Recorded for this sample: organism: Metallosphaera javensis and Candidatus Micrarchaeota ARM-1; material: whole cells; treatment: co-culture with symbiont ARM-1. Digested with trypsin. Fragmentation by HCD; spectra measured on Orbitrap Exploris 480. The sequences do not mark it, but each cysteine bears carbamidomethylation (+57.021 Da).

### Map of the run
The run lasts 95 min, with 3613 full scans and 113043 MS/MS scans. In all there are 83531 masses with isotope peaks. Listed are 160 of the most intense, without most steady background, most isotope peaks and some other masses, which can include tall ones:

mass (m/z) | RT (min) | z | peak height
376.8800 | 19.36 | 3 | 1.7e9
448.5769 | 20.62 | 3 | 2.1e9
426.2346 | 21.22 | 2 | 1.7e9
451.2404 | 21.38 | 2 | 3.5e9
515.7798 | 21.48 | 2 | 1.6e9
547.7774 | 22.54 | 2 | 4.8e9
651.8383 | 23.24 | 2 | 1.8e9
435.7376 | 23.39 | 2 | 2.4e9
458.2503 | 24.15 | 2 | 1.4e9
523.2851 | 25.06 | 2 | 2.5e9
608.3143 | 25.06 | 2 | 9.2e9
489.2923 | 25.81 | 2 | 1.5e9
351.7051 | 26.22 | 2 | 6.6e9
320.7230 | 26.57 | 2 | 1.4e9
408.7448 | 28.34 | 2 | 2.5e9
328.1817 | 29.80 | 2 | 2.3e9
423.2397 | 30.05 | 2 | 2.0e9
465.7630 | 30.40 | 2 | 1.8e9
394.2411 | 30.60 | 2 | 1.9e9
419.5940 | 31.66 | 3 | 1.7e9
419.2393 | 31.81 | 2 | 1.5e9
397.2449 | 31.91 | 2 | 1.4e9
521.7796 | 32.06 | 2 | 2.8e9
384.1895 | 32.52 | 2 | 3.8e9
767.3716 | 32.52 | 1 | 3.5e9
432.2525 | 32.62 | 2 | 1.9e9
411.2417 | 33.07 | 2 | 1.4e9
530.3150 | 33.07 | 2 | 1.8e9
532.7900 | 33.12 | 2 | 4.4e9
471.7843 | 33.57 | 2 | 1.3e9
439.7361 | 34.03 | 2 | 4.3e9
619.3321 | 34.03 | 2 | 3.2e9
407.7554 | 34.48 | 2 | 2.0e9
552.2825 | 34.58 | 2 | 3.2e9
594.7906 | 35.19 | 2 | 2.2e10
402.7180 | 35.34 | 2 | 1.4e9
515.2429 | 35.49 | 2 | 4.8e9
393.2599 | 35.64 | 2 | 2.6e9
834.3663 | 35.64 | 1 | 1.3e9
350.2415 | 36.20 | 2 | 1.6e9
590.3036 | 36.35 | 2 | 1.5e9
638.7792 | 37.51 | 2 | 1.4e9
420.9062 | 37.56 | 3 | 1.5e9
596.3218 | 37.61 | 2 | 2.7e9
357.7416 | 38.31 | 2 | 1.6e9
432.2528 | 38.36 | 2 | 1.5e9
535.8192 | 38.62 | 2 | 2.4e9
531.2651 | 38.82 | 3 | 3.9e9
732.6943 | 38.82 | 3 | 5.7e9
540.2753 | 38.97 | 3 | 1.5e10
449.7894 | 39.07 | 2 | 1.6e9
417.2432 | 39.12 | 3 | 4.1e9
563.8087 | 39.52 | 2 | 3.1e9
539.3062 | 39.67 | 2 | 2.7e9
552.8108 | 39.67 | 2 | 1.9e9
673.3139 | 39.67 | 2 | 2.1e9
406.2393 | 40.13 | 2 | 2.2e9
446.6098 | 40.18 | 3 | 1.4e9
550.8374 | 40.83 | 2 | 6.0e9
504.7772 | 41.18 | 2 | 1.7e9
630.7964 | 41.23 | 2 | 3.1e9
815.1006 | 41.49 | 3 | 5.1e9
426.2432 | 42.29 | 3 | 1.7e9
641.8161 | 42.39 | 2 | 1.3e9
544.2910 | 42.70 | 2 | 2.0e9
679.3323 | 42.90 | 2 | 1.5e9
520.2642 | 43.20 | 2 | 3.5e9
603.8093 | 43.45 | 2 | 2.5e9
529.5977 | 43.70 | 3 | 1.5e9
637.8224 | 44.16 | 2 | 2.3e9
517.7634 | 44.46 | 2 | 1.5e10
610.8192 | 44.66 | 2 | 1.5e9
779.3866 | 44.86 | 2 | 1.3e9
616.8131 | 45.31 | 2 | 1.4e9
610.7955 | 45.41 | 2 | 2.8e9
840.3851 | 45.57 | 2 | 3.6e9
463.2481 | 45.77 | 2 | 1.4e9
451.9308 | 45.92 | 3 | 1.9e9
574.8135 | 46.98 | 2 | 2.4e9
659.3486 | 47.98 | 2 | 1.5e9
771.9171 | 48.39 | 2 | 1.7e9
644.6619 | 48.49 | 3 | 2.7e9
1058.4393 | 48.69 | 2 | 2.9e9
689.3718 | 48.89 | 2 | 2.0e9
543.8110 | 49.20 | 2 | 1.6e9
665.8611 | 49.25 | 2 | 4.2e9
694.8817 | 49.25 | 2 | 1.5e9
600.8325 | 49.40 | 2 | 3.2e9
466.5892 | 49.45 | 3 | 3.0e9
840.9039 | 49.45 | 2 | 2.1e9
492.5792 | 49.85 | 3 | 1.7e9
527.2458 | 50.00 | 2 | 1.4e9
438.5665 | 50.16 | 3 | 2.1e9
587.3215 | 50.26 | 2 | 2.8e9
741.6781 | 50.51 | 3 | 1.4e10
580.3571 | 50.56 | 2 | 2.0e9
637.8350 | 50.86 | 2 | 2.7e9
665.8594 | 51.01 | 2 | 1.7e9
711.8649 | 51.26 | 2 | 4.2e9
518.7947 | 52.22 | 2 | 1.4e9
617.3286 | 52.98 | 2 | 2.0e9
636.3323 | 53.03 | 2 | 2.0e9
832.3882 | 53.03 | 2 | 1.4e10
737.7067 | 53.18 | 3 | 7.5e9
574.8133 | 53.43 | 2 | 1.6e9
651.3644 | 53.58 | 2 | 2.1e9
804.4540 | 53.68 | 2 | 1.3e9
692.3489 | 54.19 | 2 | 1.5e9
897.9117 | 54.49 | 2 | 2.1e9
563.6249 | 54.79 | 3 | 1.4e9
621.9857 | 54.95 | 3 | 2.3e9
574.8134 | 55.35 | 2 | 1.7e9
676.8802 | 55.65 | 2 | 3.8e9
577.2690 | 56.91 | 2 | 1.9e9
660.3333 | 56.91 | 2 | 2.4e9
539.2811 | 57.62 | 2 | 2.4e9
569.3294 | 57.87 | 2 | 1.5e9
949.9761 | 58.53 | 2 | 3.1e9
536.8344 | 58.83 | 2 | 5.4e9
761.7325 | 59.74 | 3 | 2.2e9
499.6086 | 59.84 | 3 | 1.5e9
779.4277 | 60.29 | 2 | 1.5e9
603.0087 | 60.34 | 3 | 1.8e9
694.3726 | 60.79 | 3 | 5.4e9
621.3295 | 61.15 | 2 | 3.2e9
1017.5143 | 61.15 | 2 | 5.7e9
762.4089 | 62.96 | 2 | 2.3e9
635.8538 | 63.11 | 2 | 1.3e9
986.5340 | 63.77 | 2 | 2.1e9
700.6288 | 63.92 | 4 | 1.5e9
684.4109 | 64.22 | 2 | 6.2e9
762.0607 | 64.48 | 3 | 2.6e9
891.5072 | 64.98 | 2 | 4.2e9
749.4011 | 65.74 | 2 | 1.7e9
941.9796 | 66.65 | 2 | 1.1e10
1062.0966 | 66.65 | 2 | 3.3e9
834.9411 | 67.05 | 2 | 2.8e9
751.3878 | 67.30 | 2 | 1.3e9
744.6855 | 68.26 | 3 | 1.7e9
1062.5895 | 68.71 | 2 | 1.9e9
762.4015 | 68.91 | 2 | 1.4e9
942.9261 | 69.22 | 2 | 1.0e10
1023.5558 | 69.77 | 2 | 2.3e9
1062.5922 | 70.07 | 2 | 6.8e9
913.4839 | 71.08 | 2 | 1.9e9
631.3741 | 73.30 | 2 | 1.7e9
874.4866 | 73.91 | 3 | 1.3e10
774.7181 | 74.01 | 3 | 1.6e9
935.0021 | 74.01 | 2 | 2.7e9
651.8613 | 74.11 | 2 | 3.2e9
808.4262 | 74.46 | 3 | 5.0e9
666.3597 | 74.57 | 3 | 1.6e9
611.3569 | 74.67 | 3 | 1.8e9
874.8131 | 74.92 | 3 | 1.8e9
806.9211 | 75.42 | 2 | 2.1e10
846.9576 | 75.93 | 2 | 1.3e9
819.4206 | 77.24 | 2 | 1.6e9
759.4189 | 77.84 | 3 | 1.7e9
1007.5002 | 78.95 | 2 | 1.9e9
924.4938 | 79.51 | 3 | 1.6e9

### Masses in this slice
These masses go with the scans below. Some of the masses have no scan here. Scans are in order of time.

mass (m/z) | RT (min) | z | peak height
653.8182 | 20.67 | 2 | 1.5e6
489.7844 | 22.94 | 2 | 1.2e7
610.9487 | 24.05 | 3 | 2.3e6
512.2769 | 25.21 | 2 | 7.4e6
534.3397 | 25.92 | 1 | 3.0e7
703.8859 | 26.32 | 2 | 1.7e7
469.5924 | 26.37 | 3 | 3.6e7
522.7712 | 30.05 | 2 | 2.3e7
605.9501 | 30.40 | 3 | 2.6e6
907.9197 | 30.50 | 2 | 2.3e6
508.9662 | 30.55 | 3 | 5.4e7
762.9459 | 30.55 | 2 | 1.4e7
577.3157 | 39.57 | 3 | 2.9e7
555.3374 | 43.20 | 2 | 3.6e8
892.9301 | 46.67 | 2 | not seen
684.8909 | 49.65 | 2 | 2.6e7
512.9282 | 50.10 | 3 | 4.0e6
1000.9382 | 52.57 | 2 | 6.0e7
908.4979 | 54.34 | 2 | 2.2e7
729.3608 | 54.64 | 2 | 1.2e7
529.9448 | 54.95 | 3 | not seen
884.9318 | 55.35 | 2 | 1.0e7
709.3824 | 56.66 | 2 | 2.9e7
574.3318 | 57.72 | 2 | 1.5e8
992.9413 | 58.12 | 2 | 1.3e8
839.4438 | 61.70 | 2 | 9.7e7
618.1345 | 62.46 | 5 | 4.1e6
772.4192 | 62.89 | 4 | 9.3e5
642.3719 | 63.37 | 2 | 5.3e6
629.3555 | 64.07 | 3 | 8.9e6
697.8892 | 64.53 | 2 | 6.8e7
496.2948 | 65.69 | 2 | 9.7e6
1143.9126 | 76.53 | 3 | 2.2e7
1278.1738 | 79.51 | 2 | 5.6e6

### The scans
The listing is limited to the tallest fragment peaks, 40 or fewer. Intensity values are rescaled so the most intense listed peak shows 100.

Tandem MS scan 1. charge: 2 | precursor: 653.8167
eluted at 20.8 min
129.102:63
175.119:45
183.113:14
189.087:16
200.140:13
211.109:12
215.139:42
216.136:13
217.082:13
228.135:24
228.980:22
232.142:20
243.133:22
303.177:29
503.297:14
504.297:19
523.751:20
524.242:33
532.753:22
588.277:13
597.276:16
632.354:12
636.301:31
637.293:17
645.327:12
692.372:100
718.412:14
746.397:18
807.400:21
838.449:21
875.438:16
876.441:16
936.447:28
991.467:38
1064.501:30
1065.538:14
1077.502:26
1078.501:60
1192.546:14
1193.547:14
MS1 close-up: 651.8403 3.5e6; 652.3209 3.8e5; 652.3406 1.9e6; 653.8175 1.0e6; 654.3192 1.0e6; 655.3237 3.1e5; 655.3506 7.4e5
Rank 1: no peptide assigned

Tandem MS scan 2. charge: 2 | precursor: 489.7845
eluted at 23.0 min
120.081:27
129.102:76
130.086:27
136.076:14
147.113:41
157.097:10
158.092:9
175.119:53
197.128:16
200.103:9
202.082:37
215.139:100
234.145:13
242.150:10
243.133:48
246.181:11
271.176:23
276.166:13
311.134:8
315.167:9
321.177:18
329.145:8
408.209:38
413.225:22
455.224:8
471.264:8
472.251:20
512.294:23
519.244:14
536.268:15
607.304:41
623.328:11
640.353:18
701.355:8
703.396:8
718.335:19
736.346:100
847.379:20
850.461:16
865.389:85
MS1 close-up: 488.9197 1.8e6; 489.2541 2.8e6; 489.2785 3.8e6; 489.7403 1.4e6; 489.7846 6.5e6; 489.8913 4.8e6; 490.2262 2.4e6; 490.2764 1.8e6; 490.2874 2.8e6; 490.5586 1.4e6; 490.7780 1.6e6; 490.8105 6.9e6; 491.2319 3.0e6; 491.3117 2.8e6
Rank 1: none found

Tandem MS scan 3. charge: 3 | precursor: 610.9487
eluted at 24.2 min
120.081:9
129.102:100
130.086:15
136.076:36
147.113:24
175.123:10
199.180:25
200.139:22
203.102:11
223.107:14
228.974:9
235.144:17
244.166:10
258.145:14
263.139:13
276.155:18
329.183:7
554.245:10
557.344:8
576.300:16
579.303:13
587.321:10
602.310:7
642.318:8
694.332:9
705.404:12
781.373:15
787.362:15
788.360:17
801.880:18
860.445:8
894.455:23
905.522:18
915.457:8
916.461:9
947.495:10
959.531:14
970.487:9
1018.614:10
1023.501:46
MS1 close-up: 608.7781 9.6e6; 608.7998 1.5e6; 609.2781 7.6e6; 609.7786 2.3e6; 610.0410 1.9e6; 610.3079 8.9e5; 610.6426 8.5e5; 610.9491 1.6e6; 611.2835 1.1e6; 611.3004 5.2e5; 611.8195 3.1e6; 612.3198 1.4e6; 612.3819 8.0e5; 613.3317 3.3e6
Rank 1: REVEQYENPAYAM[Oxidation]SK [tentative]
Peaks accounted for: 129.102 = y1-H2O; 130.086 = y1-NH3; 136.076 = Y immonium; 147.113 = y1; 642.318 = b5; 787.362 = b6-H2O; 788.360 = b6-NH3

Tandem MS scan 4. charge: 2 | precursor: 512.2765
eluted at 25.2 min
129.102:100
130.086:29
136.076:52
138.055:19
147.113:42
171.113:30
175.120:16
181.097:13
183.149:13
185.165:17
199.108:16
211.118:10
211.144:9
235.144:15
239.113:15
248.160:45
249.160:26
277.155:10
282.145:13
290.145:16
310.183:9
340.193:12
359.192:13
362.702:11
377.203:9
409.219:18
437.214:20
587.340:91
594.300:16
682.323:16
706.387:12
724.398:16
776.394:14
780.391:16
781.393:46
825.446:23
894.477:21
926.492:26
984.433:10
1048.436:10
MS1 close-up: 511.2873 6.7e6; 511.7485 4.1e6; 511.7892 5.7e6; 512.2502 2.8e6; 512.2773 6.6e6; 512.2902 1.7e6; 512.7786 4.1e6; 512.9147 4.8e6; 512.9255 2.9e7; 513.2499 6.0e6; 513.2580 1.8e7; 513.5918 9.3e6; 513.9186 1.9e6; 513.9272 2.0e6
Rank 1: PTTHPIETK [confident]
Peaks accounted for: 129.102 = y1-H2O; 130.086 = y1-NH3; 147.113 = y1; 171.113 = a2; 181.097 = b2-H2O; 183.149 = internal PI-CO; 199.108 = b2; 211.118 = internal TH-CO; 211.144 = internal PI; 239.113 = internal TH; 248.160 = y2; 282.145 = b3-H2O; 359.192 = y3-H2O; 362.702 = y6^2; 377.203 = y3; 409.219 = a4; 437.214 = b4; 587.340 = y5; 706.387 = y6-H2O; 724.398 = y6; 776.394 = b7; 825.446 = y7; 926.492 = y8

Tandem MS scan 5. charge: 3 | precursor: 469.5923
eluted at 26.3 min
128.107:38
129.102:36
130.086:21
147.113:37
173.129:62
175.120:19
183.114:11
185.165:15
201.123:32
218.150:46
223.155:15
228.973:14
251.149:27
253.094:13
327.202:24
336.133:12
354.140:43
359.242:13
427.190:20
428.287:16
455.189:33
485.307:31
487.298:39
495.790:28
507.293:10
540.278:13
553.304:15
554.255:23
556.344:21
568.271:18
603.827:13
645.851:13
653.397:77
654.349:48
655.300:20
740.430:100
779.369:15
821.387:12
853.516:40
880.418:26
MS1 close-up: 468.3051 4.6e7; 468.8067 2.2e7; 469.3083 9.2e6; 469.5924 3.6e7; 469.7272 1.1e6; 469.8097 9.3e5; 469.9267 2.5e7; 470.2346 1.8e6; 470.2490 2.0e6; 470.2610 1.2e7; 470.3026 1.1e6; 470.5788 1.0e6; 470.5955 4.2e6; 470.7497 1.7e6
Rank 1: VTTDHISPAGPIAK [confident]
Peaks accounted for: 129.102 = y1-H2O; 130.086 = y1-NH3; 147.113 = y1; 173.129 = a2; 183.114 = b2-H2O; 201.123 = b2; 218.150 = y2; 223.155 = internal HI-CO; 251.149 = internal HI; 253.094 = internal DH; 327.202 = y7^2; 336.133 = internal TDH-H2O; 354.140 = internal TDH; 428.287 = y4; 455.189 = internal TTDH; 485.307 = y5; 495.790 = y10^2; 507.293 = internal PAGPIA; 553.304 = y11^2; 554.255 = b5; 556.344 = y6; 603.827 = y12^2; 653.397 = y7; 654.349 = y13^2; 740.430 = y8; 853.516 = y9

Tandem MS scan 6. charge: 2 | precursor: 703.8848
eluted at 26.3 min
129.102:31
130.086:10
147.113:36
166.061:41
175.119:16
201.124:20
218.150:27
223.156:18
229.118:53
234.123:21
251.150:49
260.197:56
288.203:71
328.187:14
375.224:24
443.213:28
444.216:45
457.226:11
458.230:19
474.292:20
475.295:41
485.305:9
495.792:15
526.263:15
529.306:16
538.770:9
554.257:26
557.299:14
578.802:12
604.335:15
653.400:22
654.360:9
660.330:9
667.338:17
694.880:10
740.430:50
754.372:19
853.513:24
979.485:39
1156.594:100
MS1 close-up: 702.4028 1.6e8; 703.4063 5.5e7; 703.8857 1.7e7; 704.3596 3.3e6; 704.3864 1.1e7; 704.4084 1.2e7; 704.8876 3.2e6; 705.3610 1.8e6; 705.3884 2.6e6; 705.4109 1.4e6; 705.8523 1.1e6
The same neutral mass as scan 5, in a different charge state and at about the same time. The peaks in common include scan 5's y1, y2, y5, y7, y8, y9, y10^2 and y13^2.
Rank 1: VTTDHISPAGPIAK [confident]
Peaks accounted for: 129.102 = y1-H2O; 130.086 = y1-NH3; 147.113 = y1; 201.124 = b2; 218.150 = y2; 485.305 = y5; 495.792 = y10^2; 526.263 = a5; 538.770 = b11^2; 554.257 = b5; 653.400 = y7; 654.360 = y13^2; 667.338 = b6; 694.880 = prec-H2O^2; 740.430 = y8; 754.372 = b7; 853.513 = y9; 979.485 = b10

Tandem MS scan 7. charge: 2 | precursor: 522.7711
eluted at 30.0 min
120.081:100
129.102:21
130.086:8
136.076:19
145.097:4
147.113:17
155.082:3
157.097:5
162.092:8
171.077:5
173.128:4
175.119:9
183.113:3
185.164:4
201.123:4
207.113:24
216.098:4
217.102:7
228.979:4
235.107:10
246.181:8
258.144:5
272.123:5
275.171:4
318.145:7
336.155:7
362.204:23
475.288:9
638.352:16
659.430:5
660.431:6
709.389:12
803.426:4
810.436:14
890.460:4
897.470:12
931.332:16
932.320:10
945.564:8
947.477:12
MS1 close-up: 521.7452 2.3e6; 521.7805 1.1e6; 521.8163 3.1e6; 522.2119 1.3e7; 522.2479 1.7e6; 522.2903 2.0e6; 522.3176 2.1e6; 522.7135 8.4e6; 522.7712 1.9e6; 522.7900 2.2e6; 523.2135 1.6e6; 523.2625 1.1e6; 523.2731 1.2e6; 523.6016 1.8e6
Rank 1: FSTAYISQK [confident]
Peaks accounted for: 120.081 = F immonium; 129.102 = y1-H2O; 130.086 = y1-NH3; 136.076 = Y immonium; 147.113 = y1; 173.128 = internal IS-CO; 183.113 = internal IS-H2O; 201.123 = internal IS; 207.113 = a2; 216.098 = internal SQ; 235.107 = b2; 258.144 = y2-NH3; 275.171 = y2; 318.145 = b3-H2O; 336.155 = b3; 362.204 = y3; 475.288 = y4; 638.352 = y5; 709.389 = y6; 810.436 = y7; 897.470 = y8

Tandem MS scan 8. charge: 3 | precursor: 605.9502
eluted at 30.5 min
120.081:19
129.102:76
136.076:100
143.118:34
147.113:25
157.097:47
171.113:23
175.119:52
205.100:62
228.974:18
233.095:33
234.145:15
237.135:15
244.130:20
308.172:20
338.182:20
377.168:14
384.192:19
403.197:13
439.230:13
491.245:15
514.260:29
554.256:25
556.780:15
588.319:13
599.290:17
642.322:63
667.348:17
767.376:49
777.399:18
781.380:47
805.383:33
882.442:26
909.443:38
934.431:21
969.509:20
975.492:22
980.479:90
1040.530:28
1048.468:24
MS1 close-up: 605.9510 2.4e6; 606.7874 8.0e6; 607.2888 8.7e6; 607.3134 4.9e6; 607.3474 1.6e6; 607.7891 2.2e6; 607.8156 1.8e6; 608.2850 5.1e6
Rank 1: REVEQYENPAYAMSK via the M+1 peak [confident]
Peaks accounted for: 129.102 = y1-H2O; 136.076 = Y immonium; 147.113 = y1; 234.145 = y2; 384.192 = y7^2; 403.197 = b6^2; 514.260 = b4; 599.290 = y5; 642.322 = b5; 767.376 = y7; 805.383 = b6; 934.431 = b7; 1048.468 = b8

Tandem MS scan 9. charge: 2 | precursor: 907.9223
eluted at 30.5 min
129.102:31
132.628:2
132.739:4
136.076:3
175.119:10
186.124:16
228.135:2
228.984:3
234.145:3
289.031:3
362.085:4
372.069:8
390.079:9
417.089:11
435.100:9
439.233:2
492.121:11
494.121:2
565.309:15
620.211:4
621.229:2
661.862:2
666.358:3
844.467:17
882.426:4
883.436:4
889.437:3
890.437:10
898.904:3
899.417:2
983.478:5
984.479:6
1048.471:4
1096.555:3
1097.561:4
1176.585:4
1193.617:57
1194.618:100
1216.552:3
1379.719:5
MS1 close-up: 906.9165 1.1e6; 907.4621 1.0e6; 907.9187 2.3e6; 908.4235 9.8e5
Rank 1: REVEQYENPAYAMSK [tentative]
Peaks accounted for: 129.102 = y1-H2O; 136.076 = Y immonium; 234.145 = y2; 898.904 = prec-H2O^2; 899.417 = prec-NH3^2; 1048.471 = b8; 1216.552 = b10

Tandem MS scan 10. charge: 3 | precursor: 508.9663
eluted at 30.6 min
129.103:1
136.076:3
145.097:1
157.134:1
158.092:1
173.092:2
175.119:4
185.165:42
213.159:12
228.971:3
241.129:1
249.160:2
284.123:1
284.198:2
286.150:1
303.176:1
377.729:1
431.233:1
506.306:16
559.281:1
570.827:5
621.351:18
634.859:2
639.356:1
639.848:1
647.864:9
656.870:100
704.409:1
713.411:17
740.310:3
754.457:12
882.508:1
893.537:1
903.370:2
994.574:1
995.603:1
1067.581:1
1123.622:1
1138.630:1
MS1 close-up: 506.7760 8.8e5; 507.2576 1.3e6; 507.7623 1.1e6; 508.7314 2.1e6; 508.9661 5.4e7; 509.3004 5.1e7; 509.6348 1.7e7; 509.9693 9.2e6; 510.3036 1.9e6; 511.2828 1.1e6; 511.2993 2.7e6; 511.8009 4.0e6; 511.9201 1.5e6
Rank 1: VIATETRPLLQGAR [confident]
Peaks accounted for: 145.097 = internal AT-CO; 158.092 = y1-NH3; 173.092 = internal AT; 175.119 = y1; 185.165 = a2; 213.159 = b2; 284.198 = b3; 286.150 = y3-NH3; 303.176 = y3; 377.729 = y7^2; 431.233 = y4; 506.306 = y9^2; 570.827 = y10^2; 621.351 = y11^2; 647.864 = y12-H2O^2; 656.870 = y12^2; 704.409 = y13-H2O^2; 713.411 = y13^2; 754.457 = y7; 893.537 = y8-NH3; 994.574 = y9-NH3; 1123.622 = y10-NH3

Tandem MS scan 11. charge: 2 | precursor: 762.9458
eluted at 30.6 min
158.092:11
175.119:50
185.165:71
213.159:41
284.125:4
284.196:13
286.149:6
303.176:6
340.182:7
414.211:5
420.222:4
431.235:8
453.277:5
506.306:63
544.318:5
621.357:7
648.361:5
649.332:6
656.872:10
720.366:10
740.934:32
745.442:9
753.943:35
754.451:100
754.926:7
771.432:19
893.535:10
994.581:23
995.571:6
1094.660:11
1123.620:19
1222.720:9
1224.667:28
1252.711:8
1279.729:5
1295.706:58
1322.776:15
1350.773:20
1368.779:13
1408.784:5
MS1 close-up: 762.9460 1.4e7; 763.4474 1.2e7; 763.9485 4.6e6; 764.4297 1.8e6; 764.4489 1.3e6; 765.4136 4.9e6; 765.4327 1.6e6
The same neutral mass as scan 10, at another charge and at about the same time. Recurring here: that scan's b3, y1, y3, y4, y7, y9^2, y11^2 and y12^2.
Rank 1: VIATETRPLLQGAR [confident]
Peaks accounted for: 158.092 = y1-NH3; 175.119 = y1; 185.165 = a2; 213.159 = b2; 284.196 = b3; 286.149 = y3-NH3; 303.176 = y3; 414.211 = y4-NH3; 431.235 = y4; 506.306 = y9^2; 544.318 = y5; 621.357 = y11^2; 648.361 = y12-NH3^2; 656.872 = y12^2; 753.943 = prec-H2O^2; 754.451 = y7; 771.432 = b7; 893.535 = y8-NH3; 994.581 = y9-NH3; 1094.660 = b10; 1123.620 = y10-NH3; 1222.720 = b11; 1224.667 = y11-NH3; 1279.729 = b12; 1295.706 = y12-NH3; 1322.776 = a13; 1350.773 = b13; 1408.784 = y13-NH3

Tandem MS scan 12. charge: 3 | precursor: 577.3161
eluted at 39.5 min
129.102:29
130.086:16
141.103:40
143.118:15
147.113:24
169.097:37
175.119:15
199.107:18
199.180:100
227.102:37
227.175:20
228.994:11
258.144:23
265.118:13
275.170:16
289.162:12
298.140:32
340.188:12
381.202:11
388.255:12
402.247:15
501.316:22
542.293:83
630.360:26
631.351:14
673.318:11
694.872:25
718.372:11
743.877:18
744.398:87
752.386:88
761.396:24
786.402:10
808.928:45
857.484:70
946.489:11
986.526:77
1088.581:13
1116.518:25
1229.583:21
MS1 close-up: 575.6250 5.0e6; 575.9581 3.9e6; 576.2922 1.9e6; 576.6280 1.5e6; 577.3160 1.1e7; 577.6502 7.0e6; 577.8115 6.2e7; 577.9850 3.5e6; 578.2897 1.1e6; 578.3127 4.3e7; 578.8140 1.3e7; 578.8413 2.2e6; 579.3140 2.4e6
Rank 1: LLDSNVK[Methyl]DLSGGELQK [fairly confident]
Peaks accounted for: 129.102 = y1-H2O; 130.086 = y1-NH3; 147.113 = y1; 199.180 = a2; 227.175 = b2; 258.144 = y2-NH3; 275.170 = y2; 388.255 = y3; 694.872 = y13^2; 718.372 = y7; 743.877 = y14-NH3^2; 752.386 = y14^2; 808.928 = y15^2; 946.489 = y9

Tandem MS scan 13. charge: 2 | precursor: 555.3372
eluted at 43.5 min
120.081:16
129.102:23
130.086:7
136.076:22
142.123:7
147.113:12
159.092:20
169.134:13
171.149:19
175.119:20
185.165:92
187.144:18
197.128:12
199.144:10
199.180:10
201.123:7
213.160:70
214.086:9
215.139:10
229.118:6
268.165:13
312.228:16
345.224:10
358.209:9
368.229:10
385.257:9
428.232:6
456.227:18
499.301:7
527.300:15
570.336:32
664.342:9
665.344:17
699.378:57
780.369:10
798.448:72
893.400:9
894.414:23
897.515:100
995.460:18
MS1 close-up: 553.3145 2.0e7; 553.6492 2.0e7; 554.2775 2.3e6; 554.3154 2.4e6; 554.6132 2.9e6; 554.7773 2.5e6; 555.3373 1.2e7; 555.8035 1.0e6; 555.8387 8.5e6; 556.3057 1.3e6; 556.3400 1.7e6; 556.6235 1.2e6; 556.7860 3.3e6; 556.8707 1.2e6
Rank 1: VIVVEANPLR [confident]
Peaks accounted for: 171.149 = internal VV-CO; 175.119 = y1; 185.165 = a2; 199.144 = internal VV; 201.123 = internal VE-CO; 213.160 = b2; 229.118 = internal VE; 312.228 = b3; 368.229 = y3-NH3; 385.257 = y3; 499.301 = y4; 570.336 = y5; 699.378 = y6; 798.448 = y7; 897.515 = y8

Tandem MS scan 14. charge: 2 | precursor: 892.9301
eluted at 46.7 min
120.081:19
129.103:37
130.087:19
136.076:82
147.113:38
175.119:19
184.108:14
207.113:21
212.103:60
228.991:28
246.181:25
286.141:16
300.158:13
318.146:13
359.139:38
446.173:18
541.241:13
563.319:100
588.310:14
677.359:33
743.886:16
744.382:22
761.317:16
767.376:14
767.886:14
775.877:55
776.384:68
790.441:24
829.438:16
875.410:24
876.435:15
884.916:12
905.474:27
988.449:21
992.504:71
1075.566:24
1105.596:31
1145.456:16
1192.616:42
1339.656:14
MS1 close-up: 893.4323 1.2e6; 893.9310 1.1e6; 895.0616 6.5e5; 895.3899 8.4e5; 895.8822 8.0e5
Rank 1: YAPNM[Oxidation]SLSDINPGYVK [confident]
Peaks accounted for: 129.103 = y1-H2O; 130.087 = y1-NH3; 136.076 = Y immonium; 147.113 = y1; 184.108 = internal PN-CO; 207.113 = a2; 212.103 = internal PN; 246.181 = y2; 318.146 = internal PGY; 359.139 = internal PNM[Oxidation]; 446.173 = internal PNM[Oxidation]S; 563.319 = y5; 588.310 = y11-NH3^2; 677.359 = y6; 767.376 = y14-NH3^2; 775.877 = y14^2; 776.384 = y14^2 iso1; 790.441 = y7; 905.474 = y8; 992.504 = y9; 1105.596 = y10; 1192.616 = y11; 1339.656 = y12

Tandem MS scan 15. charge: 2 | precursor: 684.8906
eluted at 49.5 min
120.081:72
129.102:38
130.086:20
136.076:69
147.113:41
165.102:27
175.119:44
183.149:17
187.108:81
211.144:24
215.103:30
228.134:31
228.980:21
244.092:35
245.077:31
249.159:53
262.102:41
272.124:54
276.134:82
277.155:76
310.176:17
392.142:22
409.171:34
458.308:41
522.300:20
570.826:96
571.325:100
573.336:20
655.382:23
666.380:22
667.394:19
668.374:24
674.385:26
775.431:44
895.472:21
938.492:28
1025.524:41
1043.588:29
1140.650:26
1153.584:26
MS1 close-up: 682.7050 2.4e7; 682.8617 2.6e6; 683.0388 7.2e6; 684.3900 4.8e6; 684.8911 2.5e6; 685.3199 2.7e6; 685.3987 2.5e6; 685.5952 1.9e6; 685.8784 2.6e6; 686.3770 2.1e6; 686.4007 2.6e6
Rank 1: INPPLNTICVVK via the M+1 peak [leaning]
Peaks accounted for: 129.102 = y1-H2O; 130.086 = y1-NH3; 147.113 = y1; 228.134 = b2; 522.300 = y9^2; 570.826 = y10^2; 571.325 = y10^2 iso1; 1043.588 = y9; 1140.650 = y10

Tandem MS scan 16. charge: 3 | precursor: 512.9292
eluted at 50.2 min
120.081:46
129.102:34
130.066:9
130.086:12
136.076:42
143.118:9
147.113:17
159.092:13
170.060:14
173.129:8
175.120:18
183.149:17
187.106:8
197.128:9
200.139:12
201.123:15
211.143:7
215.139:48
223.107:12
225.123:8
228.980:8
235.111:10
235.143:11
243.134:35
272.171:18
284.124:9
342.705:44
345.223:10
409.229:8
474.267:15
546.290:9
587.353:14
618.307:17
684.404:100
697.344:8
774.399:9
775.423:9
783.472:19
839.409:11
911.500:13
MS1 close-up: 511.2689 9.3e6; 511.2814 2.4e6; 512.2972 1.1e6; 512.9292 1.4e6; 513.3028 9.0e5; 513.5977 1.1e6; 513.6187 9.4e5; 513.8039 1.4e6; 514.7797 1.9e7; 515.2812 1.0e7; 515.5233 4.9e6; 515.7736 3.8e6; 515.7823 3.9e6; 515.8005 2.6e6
Rank 1: LSTPGELMEEFRK [fairly confident]
Peaks accounted for: 120.081 = F immonium; 129.102 = y1-H2O; 130.086 = y1-NH3; 147.113 = y1; 173.129 = a2; 201.123 = b2; 618.307 = y10^2; 839.409 = y6

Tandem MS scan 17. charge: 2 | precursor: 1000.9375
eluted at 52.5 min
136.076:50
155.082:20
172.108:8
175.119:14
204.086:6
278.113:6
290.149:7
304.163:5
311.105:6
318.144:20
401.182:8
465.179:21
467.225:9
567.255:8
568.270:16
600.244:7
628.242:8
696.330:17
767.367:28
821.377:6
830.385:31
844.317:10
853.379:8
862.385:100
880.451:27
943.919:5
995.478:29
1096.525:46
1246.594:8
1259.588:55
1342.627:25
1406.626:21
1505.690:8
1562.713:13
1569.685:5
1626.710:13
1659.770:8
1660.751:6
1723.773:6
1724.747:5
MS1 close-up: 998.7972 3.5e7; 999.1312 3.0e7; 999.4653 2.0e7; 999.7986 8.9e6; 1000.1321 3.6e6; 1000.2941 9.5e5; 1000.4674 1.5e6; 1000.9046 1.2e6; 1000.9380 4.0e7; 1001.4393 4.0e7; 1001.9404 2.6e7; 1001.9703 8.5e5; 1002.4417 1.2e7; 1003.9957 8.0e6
Rank 1: GGYPGYM[Oxidation]YTDLAQTYER [confident]
Peaks accounted for: 136.076 = Y immonium; 155.082 = internal PG; 175.119 = y1; 278.113 = b3; 304.163 = y2; 311.105 = internal YM[Oxidation]; 318.144 = internal GYP; 465.179 = internal PGYM[Oxidation]; 467.225 = y3; 568.270 = y4; 628.242 = internal PGYM[Oxidation]Y; 696.330 = y5; 767.367 = y6; 830.385 = y14-CH4SO^2; 853.379 = y14-H2O^2; 862.385 = y14^2; 880.451 = y7; 943.919 = y15^2; 995.478 = y8; 1096.525 = y9; 1259.588 = y10; 1342.627 = y11-CH4SO; 1406.626 = y11; 1505.690 = y12-CH4SO; 1562.713 = y13-CH4SO; 1569.685 = y12; 1626.710 = y13; 1659.770 = y14-CH4SO; 1723.773 = y14

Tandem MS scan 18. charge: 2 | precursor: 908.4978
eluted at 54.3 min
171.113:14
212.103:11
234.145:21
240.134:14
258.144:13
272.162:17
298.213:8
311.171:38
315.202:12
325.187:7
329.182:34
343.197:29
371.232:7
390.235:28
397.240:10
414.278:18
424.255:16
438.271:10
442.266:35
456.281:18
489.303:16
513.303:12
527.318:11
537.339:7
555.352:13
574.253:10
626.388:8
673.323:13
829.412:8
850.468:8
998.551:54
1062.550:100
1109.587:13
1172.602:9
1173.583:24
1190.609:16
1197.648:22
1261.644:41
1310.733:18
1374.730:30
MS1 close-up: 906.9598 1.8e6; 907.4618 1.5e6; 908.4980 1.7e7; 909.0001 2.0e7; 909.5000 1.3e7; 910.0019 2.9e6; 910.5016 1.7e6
Rank 1: VASAILAQPDM[Oxidation]TLVGVSK [confident]
Peaks accounted for: 171.113 = b2; 234.145 = y2; 240.134 = b3-H2O; 258.144 = b3; 272.162 = internal SAI; 298.213 = internal AIL; 311.171 = b4-H2O; 315.202 = y3-H2O; 329.182 = b4; 343.197 = internal ASAI; 371.232 = internal TLVG; 390.235 = y4; 424.255 = b5-H2O; 442.266 = b5; 489.303 = y5; 537.339 = b6-H2O; 555.352 = b6; 574.253 = internal PDM[Oxidation]TL; 626.388 = b7; 673.323 = internal PDM[Oxidation]TLV; 850.468 = y8; 998.551 = y10-CH4SO; 1062.550 = y10; 1172.602 = y11-H2O; 1173.583 = y11-NH3; 1190.609 = y11; 1197.648 = y12-CH4SO; 1261.644 = y12; 1310.733 = y13-CH4SO; 1374.730 = y13

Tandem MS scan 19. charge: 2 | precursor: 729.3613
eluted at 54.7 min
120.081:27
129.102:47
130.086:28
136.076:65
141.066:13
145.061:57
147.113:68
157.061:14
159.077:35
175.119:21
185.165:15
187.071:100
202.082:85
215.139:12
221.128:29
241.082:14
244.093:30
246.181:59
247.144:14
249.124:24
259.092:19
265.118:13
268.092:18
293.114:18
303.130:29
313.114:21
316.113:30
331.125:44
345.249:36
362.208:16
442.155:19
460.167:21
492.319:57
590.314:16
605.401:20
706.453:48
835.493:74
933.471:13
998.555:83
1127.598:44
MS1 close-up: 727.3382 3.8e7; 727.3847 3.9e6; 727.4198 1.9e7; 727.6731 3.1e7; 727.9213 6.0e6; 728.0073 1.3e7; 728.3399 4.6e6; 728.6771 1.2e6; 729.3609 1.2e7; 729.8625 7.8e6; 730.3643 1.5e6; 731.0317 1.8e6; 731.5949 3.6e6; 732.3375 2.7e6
Rank 1: SGGEEYETIFVVK [confident]
Peaks accounted for: 120.081 = F immonium; 129.102 = y1-H2O; 130.086 = y1-NH3; 136.076 = Y immonium; 145.061 = b2; 147.113 = y1; 159.077 = internal GE-CO; 187.071 = internal GE; 202.082 = b3; 215.139 = internal TI; 241.082 = internal EE-H2O; 244.093 = internal GGE; 246.181 = y2; 247.144 = internal FV; 259.092 = internal EE; 265.118 = internal EY-CO; 293.114 = internal EY; 303.130 = a4; 313.114 = b4-H2O; 316.113 = internal GEE; 331.125 = b4; 345.249 = y3; 362.208 = internal TIF; 442.155 = b5-H2O; 460.167 = b5; 492.319 = y4; 605.401 = y5; 706.453 = y6; 835.493 = y7; 998.555 = y8; 1127.598 = y9

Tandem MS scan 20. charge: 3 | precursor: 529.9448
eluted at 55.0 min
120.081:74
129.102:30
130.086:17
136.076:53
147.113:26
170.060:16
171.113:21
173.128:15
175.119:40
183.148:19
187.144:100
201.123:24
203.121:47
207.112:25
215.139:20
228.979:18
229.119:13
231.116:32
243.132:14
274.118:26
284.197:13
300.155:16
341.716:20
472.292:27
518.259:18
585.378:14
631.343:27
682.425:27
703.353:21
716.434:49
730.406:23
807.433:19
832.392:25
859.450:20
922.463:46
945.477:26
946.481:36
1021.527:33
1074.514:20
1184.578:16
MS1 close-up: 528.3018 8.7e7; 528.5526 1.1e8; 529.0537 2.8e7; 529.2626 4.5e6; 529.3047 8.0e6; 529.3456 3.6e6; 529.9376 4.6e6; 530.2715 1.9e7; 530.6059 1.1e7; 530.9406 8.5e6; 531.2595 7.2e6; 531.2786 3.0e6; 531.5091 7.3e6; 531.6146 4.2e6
Rank 1: TLDALEIEHDIYR [fairly confident]
Peaks accounted for: 136.076 = Y immonium; 175.119 = y1; 187.144 = a2; 215.139 = b2; 300.155 = internal LDA; 703.353 = y5; 832.392 = y6; 945.477 = y7; 1074.514 = y8

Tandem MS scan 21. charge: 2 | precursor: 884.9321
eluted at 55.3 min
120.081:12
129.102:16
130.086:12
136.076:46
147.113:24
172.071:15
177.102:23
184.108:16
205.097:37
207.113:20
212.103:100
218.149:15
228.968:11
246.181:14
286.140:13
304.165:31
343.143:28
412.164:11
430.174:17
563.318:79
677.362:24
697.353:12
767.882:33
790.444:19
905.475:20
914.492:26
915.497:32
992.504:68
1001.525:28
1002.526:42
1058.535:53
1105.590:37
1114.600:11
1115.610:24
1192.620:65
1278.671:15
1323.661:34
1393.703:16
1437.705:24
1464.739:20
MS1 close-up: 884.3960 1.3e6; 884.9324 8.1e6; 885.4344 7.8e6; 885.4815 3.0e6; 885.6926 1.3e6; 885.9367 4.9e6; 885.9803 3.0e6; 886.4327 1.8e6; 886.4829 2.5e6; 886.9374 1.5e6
Compared with scan 14, the neutral mass is about 16.00 Da lighter. Shared peaks include that scan's y2, y5, y6, y7, y8, y9, y10 and y11. Moved by the same mass, divided by the ion's charge: that scan's y12 to 1323.661, y14^2 to 767.882.
Rank 1: YAPNMSLSDINPGYVK [confident]
Peaks accounted for: 129.102 = y1-H2O; 130.086 = y1-NH3; 136.076 = Y immonium; 147.113 = y1; 184.108 = internal PN-CO; 207.113 = a2; 212.103 = internal PN; 246.181 = y2; 304.165 = a3; 343.143 = internal PNM; 430.174 = internal PNMS; 563.318 = y5; 677.362 = y6; 767.882 = y14^2; 790.444 = y7; 905.475 = y8; 992.504 = y9; 1105.590 = y10; 1192.620 = y11; 1323.661 = y12; 1437.705 = y13

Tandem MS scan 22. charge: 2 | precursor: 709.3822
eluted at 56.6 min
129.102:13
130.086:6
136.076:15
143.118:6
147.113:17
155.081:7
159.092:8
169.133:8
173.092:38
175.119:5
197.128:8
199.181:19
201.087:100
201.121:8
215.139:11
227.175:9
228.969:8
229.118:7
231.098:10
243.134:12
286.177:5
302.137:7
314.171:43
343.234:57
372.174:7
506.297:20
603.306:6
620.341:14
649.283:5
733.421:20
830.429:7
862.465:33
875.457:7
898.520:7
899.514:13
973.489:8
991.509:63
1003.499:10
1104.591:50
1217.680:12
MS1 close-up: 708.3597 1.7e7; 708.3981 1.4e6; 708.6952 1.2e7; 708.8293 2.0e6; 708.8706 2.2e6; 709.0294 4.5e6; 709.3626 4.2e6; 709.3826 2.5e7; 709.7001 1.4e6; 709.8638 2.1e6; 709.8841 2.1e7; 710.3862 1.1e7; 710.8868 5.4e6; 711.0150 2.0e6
Rank 1: AEILEELNYPVK [confident]
Peaks accounted for: 129.102 = y1-H2O; 130.086 = y1-NH3; 136.076 = Y immonium; 147.113 = y1; 169.133 = internal PV-CO; 173.092 = a2; 197.128 = internal PV; 199.181 = internal IL-CO; 201.087 = b2; 215.139 = internal EI-CO; 227.175 = internal IL; 243.134 = internal EI; 286.177 = a3; 314.171 = b3; 343.234 = y3; 372.174 = internal LEE; 506.297 = y4; 620.341 = y5; 733.421 = y6; 862.465 = y7; 991.509 = y8; 1104.591 = y9; 1217.680 = y10

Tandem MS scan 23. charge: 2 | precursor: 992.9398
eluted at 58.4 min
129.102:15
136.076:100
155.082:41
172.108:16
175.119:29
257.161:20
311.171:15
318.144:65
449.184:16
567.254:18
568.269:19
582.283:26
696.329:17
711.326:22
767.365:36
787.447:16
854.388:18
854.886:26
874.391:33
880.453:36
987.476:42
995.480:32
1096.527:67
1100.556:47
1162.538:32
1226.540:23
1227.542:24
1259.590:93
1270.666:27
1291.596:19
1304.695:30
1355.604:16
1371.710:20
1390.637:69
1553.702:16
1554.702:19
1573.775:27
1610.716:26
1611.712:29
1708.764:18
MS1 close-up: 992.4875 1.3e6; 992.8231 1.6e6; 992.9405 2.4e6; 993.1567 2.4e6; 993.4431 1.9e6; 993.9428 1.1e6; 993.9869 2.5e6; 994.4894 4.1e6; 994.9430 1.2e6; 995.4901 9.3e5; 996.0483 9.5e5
Compared with scan 17, the neutral mass is about 16.00 Da lighter. Recurring here: that scan's y1, y4, y5, y6, y7, y8, y9 and y10. Shifted by that mass, divided by the ion's charge: that scan's y11 to 1390.637, y12 to 1553.702, y13 to 1610.716, y14^2 to 854.388.
Rank 1: GGYPGYMYTDLAQTYER [confident]
Peaks accounted for: 136.076 = Y immonium; 155.082 = internal PG; 175.119 = y1; 318.144 = internal GYP; 449.184 = internal PGYM; 568.269 = y4; 696.329 = y5; 767.365 = y6; 854.388 = y14^2; 854.886 = y14^2 iso1; 880.453 = y7; 995.480 = y8; 1096.527 = y9; 1259.590 = y10; 1390.637 = y11; 1553.702 = y12; 1554.702 = y12 iso1; 1610.716 = y13; 1611.712 = y13 iso1

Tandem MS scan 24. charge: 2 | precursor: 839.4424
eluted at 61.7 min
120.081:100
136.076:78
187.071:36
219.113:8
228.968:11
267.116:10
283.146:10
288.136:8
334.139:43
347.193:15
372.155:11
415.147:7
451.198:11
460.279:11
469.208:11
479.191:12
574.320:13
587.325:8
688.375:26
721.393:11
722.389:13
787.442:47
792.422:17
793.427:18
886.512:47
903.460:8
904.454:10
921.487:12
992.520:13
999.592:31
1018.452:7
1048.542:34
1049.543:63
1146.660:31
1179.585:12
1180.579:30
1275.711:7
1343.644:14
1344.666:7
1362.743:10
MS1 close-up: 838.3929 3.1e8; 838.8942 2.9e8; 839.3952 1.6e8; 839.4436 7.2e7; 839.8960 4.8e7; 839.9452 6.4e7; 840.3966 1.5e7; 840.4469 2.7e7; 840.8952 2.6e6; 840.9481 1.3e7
Rank 1: VSESEFLVVTNAINR [confident]
Peaks accounted for: 120.081 = F immonium; 587.325 = y5; 688.375 = y6; 787.442 = y7; 886.512 = y8; 999.592 = y9; 1146.660 = y10; 1275.711 = y11; 1362.743 = y12

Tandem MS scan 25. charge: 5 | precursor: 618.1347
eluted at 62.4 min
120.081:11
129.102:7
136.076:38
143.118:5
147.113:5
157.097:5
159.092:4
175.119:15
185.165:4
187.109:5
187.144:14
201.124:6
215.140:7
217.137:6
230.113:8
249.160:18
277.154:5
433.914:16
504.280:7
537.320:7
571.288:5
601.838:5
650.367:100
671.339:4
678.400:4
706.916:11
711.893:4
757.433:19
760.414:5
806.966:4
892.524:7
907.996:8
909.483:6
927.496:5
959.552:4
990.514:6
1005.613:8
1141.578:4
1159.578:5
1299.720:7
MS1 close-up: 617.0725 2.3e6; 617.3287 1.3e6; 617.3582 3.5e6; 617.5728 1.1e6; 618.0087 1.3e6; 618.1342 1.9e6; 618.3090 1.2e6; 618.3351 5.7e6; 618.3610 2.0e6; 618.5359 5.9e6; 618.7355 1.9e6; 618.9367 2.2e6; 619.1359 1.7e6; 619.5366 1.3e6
Rank 1: YIELHGLTMTLSDVTIPEEATK[Methyl]K[Methyl]IAER [doubtful]; or YIELHGLTMTLSDVTIPEEATK[Methyl]KIAE[Methyl]R [doubtful]; or YIELHGLTMTLSDVTIPEEATKK[Methyl]IAE[Methyl]R [doubtful]
Too few site-determining ions to place the modification firmly.
Peaks accounted for (best match): 136.076 = Y immonium; 175.119 = y1; 187.144 = internal LT-CO; 201.124 = internal LS; 215.140 = internal LT; 249.160 = a2; 277.154 = b2; 433.914 = y11^3; 537.320 = y9^2; 571.288 = b10-H2O^2; 601.838 = y10^2; 650.367 = y11^2; 671.339 = b12-H2O^2; 706.916 = y12^2; 757.433 = y13^2; 806.966 = y14^2; 907.996 = y16^2; 909.483 = b8-H2O; 927.496 = b8; 1141.578 = b10-H2O; 1159.578 = b10; 1299.720 = y11

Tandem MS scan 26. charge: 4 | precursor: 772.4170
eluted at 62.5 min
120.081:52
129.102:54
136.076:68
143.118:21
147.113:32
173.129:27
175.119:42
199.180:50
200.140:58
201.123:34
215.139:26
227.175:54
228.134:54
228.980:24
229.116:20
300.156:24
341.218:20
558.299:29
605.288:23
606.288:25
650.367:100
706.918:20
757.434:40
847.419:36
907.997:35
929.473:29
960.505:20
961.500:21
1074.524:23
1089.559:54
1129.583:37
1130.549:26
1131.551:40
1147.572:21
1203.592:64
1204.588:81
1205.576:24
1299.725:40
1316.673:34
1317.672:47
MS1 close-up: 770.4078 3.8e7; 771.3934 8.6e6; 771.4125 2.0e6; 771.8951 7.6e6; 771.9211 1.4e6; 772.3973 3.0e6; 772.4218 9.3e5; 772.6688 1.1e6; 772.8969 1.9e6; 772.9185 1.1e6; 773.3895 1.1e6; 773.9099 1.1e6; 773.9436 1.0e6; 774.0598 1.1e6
Rank 1: unidentified

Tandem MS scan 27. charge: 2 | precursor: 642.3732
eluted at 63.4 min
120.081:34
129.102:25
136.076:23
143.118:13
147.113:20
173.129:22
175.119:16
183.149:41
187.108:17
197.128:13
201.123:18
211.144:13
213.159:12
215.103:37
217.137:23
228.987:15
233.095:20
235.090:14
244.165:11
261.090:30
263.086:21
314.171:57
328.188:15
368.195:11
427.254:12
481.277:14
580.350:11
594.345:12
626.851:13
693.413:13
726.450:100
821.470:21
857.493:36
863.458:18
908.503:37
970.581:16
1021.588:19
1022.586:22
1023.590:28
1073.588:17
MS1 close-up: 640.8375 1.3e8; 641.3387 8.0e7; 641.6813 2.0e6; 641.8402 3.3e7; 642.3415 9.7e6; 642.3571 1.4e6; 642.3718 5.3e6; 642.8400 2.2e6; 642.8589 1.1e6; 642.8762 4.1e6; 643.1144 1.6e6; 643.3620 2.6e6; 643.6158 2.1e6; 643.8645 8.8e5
Rank 1: VDVLMPVGNLVK [fairly confident]
Peaks accounted for: 129.102 = y1-H2O; 147.113 = y1; 187.108 = a2; 215.103 = b2; 314.171 = b3; 328.188 = internal DVL; 368.195 = internal PVGN; 427.254 = b4; 481.277 = internal PVGNL; 580.350 = internal PVGNLV; 726.450 = y7; 857.493 = y8; 970.581 = y9

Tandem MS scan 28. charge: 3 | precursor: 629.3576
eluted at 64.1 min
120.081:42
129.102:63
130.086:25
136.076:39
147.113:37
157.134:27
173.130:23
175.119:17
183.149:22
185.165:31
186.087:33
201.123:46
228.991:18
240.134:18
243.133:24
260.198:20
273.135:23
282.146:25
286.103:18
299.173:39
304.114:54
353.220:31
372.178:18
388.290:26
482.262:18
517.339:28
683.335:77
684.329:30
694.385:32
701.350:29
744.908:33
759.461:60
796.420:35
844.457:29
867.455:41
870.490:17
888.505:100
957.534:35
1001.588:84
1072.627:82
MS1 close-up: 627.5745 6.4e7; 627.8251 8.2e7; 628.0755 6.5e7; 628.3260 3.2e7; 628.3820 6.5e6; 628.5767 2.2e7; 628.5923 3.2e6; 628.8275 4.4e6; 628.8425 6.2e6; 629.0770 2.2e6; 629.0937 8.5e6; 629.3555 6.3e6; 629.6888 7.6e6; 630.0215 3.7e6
Rank 1: QGLVTSDIALEEIEKLK [fairly confident]
Peaks accounted for: 129.102 = y1-H2O; 130.086 = y1-NH3; 147.113 = y1; 173.130 = internal VT-CO; 186.087 = b2; 201.123 = internal VT; 243.133 = internal LE; 260.198 = y2; 282.146 = b3-NH3; 286.103 = internal TSD-H2O; 299.173 = b3; 304.114 = internal TSD; 372.178 = internal LEE; 388.290 = y3; 482.262 = b5-NH3; 517.339 = y4; 683.335 = b7-H2O; 684.329 = b7-NH3; 694.385 = y12^2; 701.350 = b7; 744.908 = y13^2; 759.461 = y6; 796.420 = b8-H2O; 867.455 = b9-H2O; 870.490 = b16^2; 888.505 = y7; 1001.588 = y8; 1072.627 = y9

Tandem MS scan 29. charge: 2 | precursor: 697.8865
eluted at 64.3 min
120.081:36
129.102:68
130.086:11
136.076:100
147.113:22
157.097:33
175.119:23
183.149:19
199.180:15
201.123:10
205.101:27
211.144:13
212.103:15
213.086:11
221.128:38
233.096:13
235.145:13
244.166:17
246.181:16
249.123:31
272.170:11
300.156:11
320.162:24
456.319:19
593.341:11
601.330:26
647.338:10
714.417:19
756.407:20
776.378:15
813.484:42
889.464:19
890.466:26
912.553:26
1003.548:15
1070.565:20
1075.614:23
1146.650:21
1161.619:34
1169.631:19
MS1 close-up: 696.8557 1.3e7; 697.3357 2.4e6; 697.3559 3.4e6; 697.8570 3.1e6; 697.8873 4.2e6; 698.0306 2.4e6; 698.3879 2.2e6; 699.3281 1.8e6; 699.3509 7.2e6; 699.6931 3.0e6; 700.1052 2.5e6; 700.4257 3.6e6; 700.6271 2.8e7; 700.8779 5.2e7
Rank 1: TFAYVVLPESLR [confident]
Peaks accounted for: 120.081 = F immonium; 136.076 = Y immonium; 175.119 = y1; 183.149 = internal LP-CO; 201.123 = internal SL; 211.144 = internal LP; 221.128 = a2; 249.123 = b2; 320.162 = b3; 601.330 = y5; 714.417 = y6; 813.484 = y7; 912.553 = y8; 1075.614 = y9; 1146.650 = y10
Probable co-eluting peptide: STYVDDIKVNSLYATFVR (3+), giving 593.341 = y5; 756.407 = y6; 1070.565 = y9; 1169.631 = y10

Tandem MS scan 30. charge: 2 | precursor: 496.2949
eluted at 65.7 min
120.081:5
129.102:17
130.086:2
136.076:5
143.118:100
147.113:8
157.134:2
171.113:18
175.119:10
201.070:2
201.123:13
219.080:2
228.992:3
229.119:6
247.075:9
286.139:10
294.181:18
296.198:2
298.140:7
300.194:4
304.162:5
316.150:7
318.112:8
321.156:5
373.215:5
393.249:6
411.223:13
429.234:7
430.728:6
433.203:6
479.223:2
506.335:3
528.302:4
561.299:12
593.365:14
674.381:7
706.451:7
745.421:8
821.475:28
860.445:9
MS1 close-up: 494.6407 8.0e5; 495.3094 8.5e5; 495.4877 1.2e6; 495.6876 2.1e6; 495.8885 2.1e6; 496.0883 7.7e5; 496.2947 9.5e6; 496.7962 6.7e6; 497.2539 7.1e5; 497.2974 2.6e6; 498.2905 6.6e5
Rank 1: GIDISLVFK [confident]
Peaks accounted for: 120.081 = F immonium; 129.102 = y1-H2O; 130.086 = y1-NH3; 143.118 = a2; 147.113 = y1; 171.113 = b2; 201.123 = internal IS; 229.119 = internal ID; 286.139 = b3; 294.181 = y2; 298.140 = internal DIS-H2O; 300.194 = internal SLV; 316.150 = internal DIS; 393.249 = y3; 429.234 = internal IDIS; 506.335 = y4; 593.365 = y5; 706.451 = y6; 821.475 = y7

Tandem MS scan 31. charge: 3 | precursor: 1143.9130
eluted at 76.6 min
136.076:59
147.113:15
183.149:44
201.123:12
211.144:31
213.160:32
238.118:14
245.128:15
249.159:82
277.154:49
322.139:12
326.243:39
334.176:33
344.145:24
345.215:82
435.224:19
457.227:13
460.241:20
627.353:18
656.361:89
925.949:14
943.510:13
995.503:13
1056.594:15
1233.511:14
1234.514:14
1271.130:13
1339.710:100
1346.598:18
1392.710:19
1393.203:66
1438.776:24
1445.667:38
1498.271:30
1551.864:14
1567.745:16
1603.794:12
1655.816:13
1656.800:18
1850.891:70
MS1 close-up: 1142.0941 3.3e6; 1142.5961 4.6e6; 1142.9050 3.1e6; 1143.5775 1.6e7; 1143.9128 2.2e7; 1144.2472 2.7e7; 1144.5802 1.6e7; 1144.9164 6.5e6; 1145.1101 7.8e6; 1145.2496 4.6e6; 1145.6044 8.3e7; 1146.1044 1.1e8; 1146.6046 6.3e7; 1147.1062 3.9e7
Rank 1: LYGTPLPFWYCDNLHLVPADISSLPVDPTK via the M+1 peak [leaning]; or LYGTPLPFWYCDN[Deamidated]LHLVPADISSLPVDPTK [doubtful]
Either deamidation, or the instrument picked a heavier isotope.
Peaks accounted for (best match): 136.076 = Y immonium; 147.113 = y1; 183.149 = internal PL-CO; 201.123 = internal IS; 211.144 = internal PL; 213.160 = internal LV; 245.128 = internal PF; 249.159 = a2; 277.154 = b2; 322.139 = internal YGT; 334.176 = b3; 345.215 = y3; 435.224 = b4; 460.241 = y4; 627.353 = b6-H2O; 656.361 = y6; 943.510 = y9; 1056.594 = y10; 1339.710 = y13; 1438.776 = y14; 1551.864 = y15

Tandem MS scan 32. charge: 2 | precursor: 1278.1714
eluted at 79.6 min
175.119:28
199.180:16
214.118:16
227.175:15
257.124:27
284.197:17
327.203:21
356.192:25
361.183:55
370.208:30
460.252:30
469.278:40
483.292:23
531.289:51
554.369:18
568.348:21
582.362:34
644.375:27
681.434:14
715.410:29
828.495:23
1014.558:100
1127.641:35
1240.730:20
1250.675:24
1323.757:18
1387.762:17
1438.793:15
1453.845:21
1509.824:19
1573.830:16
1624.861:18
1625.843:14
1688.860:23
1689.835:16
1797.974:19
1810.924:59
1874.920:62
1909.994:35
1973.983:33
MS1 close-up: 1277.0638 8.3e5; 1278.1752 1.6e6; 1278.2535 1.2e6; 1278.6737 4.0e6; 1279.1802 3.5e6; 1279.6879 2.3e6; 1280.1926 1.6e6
Rank 1: ILGAQVVGEDADM[Oxidation]LIGELALAVGER [confident]
Peaks accounted for: 175.119 = y1; 199.180 = a2; 227.175 = b2; 257.124 = internal GAQ; 284.197 = b3; 327.203 = internal QVV; 356.192 = internal GAQV; 361.183 = y3; 370.208 = internal LGAQ; 460.252 = y4; 483.292 = b5; 531.289 = y5; 554.369 = a6; 582.362 = b6; 644.375 = y6; 681.434 = b7; 715.410 = y7; 828.495 = y8; 1014.558 = y10; 1127.641 = y11; 1240.730 = y12; 1323.757 = y13-CH4SO; 1387.762 = y13; 1438.793 = y14-CH4SO; 1509.824 = y15-CH4SO; 1573.830 = y15; 1624.861 = y16-CH4SO; 1688.860 = y16; 1810.924 = y18-CH4SO; 1874.920 = y18; 1909.994 = y19-CH4SO; 1973.983 = y19

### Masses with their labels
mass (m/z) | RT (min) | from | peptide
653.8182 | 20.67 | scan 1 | unknown
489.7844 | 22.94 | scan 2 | unknown
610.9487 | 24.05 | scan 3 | REVEQYENPAYAM[Oxidation]SK (uncertain)
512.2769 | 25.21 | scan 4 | PTTHPIETK
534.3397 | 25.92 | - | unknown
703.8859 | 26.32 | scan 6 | VTTDHISPAGPIAK
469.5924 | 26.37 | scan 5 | VTTDHISPAGPIAK
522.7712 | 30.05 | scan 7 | FSTAYISQK
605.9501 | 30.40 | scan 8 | REVEQYENPAYAMSK via the M+1 peak
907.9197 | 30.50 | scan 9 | REVEQYENPAYAMSK (uncertain)
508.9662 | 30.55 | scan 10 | VIATETRPLLQGAR
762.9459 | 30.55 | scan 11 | VIATETRPLLQGAR
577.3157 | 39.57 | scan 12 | LLDSNVK[Methyl]DLSGGELQK
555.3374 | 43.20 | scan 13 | VIVVEANPLR
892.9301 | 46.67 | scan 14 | YAPNM[Oxidation]SLSDINPGYVK
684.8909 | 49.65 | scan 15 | INPPLNTICVVK via the M+1 peak (uncertain)
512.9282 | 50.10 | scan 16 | LSTPGELMEEFRK
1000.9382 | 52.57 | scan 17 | GGYPGYM[Oxidation]YTDLAQTYER
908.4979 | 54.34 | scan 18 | VASAILAQPDM[Oxidation]TLVGVSK
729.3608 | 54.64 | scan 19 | SGGEEYETIFVVK
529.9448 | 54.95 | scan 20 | TLDALEIEHDIYR
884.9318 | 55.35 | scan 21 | YAPNMSLSDINPGYVK
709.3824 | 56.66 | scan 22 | AEILEELNYPVK
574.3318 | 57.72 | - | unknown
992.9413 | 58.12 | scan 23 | GGYPGYMYTDLAQTYER
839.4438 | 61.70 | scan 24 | VSESEFLVVTNAINR
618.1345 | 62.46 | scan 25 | YIELHGLTMTLSDVTIPEEATK[Methyl]K[Methyl]IAER (only a guess)
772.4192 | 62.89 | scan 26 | unknown
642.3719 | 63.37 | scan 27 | VDVLMPVGNLVK
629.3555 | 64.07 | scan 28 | QGLVTSDIALEEIEKLK
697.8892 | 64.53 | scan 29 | TFAYVVLPESLR
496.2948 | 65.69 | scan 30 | GIDISLVFK
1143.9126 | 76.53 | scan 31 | LYGTPLPFWYCDNLHLVPADISSLPVDPTK via the M+1 peak (uncertain)
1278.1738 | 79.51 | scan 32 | ILGAQVVGEDADM[Oxidation]LIGELALAVGER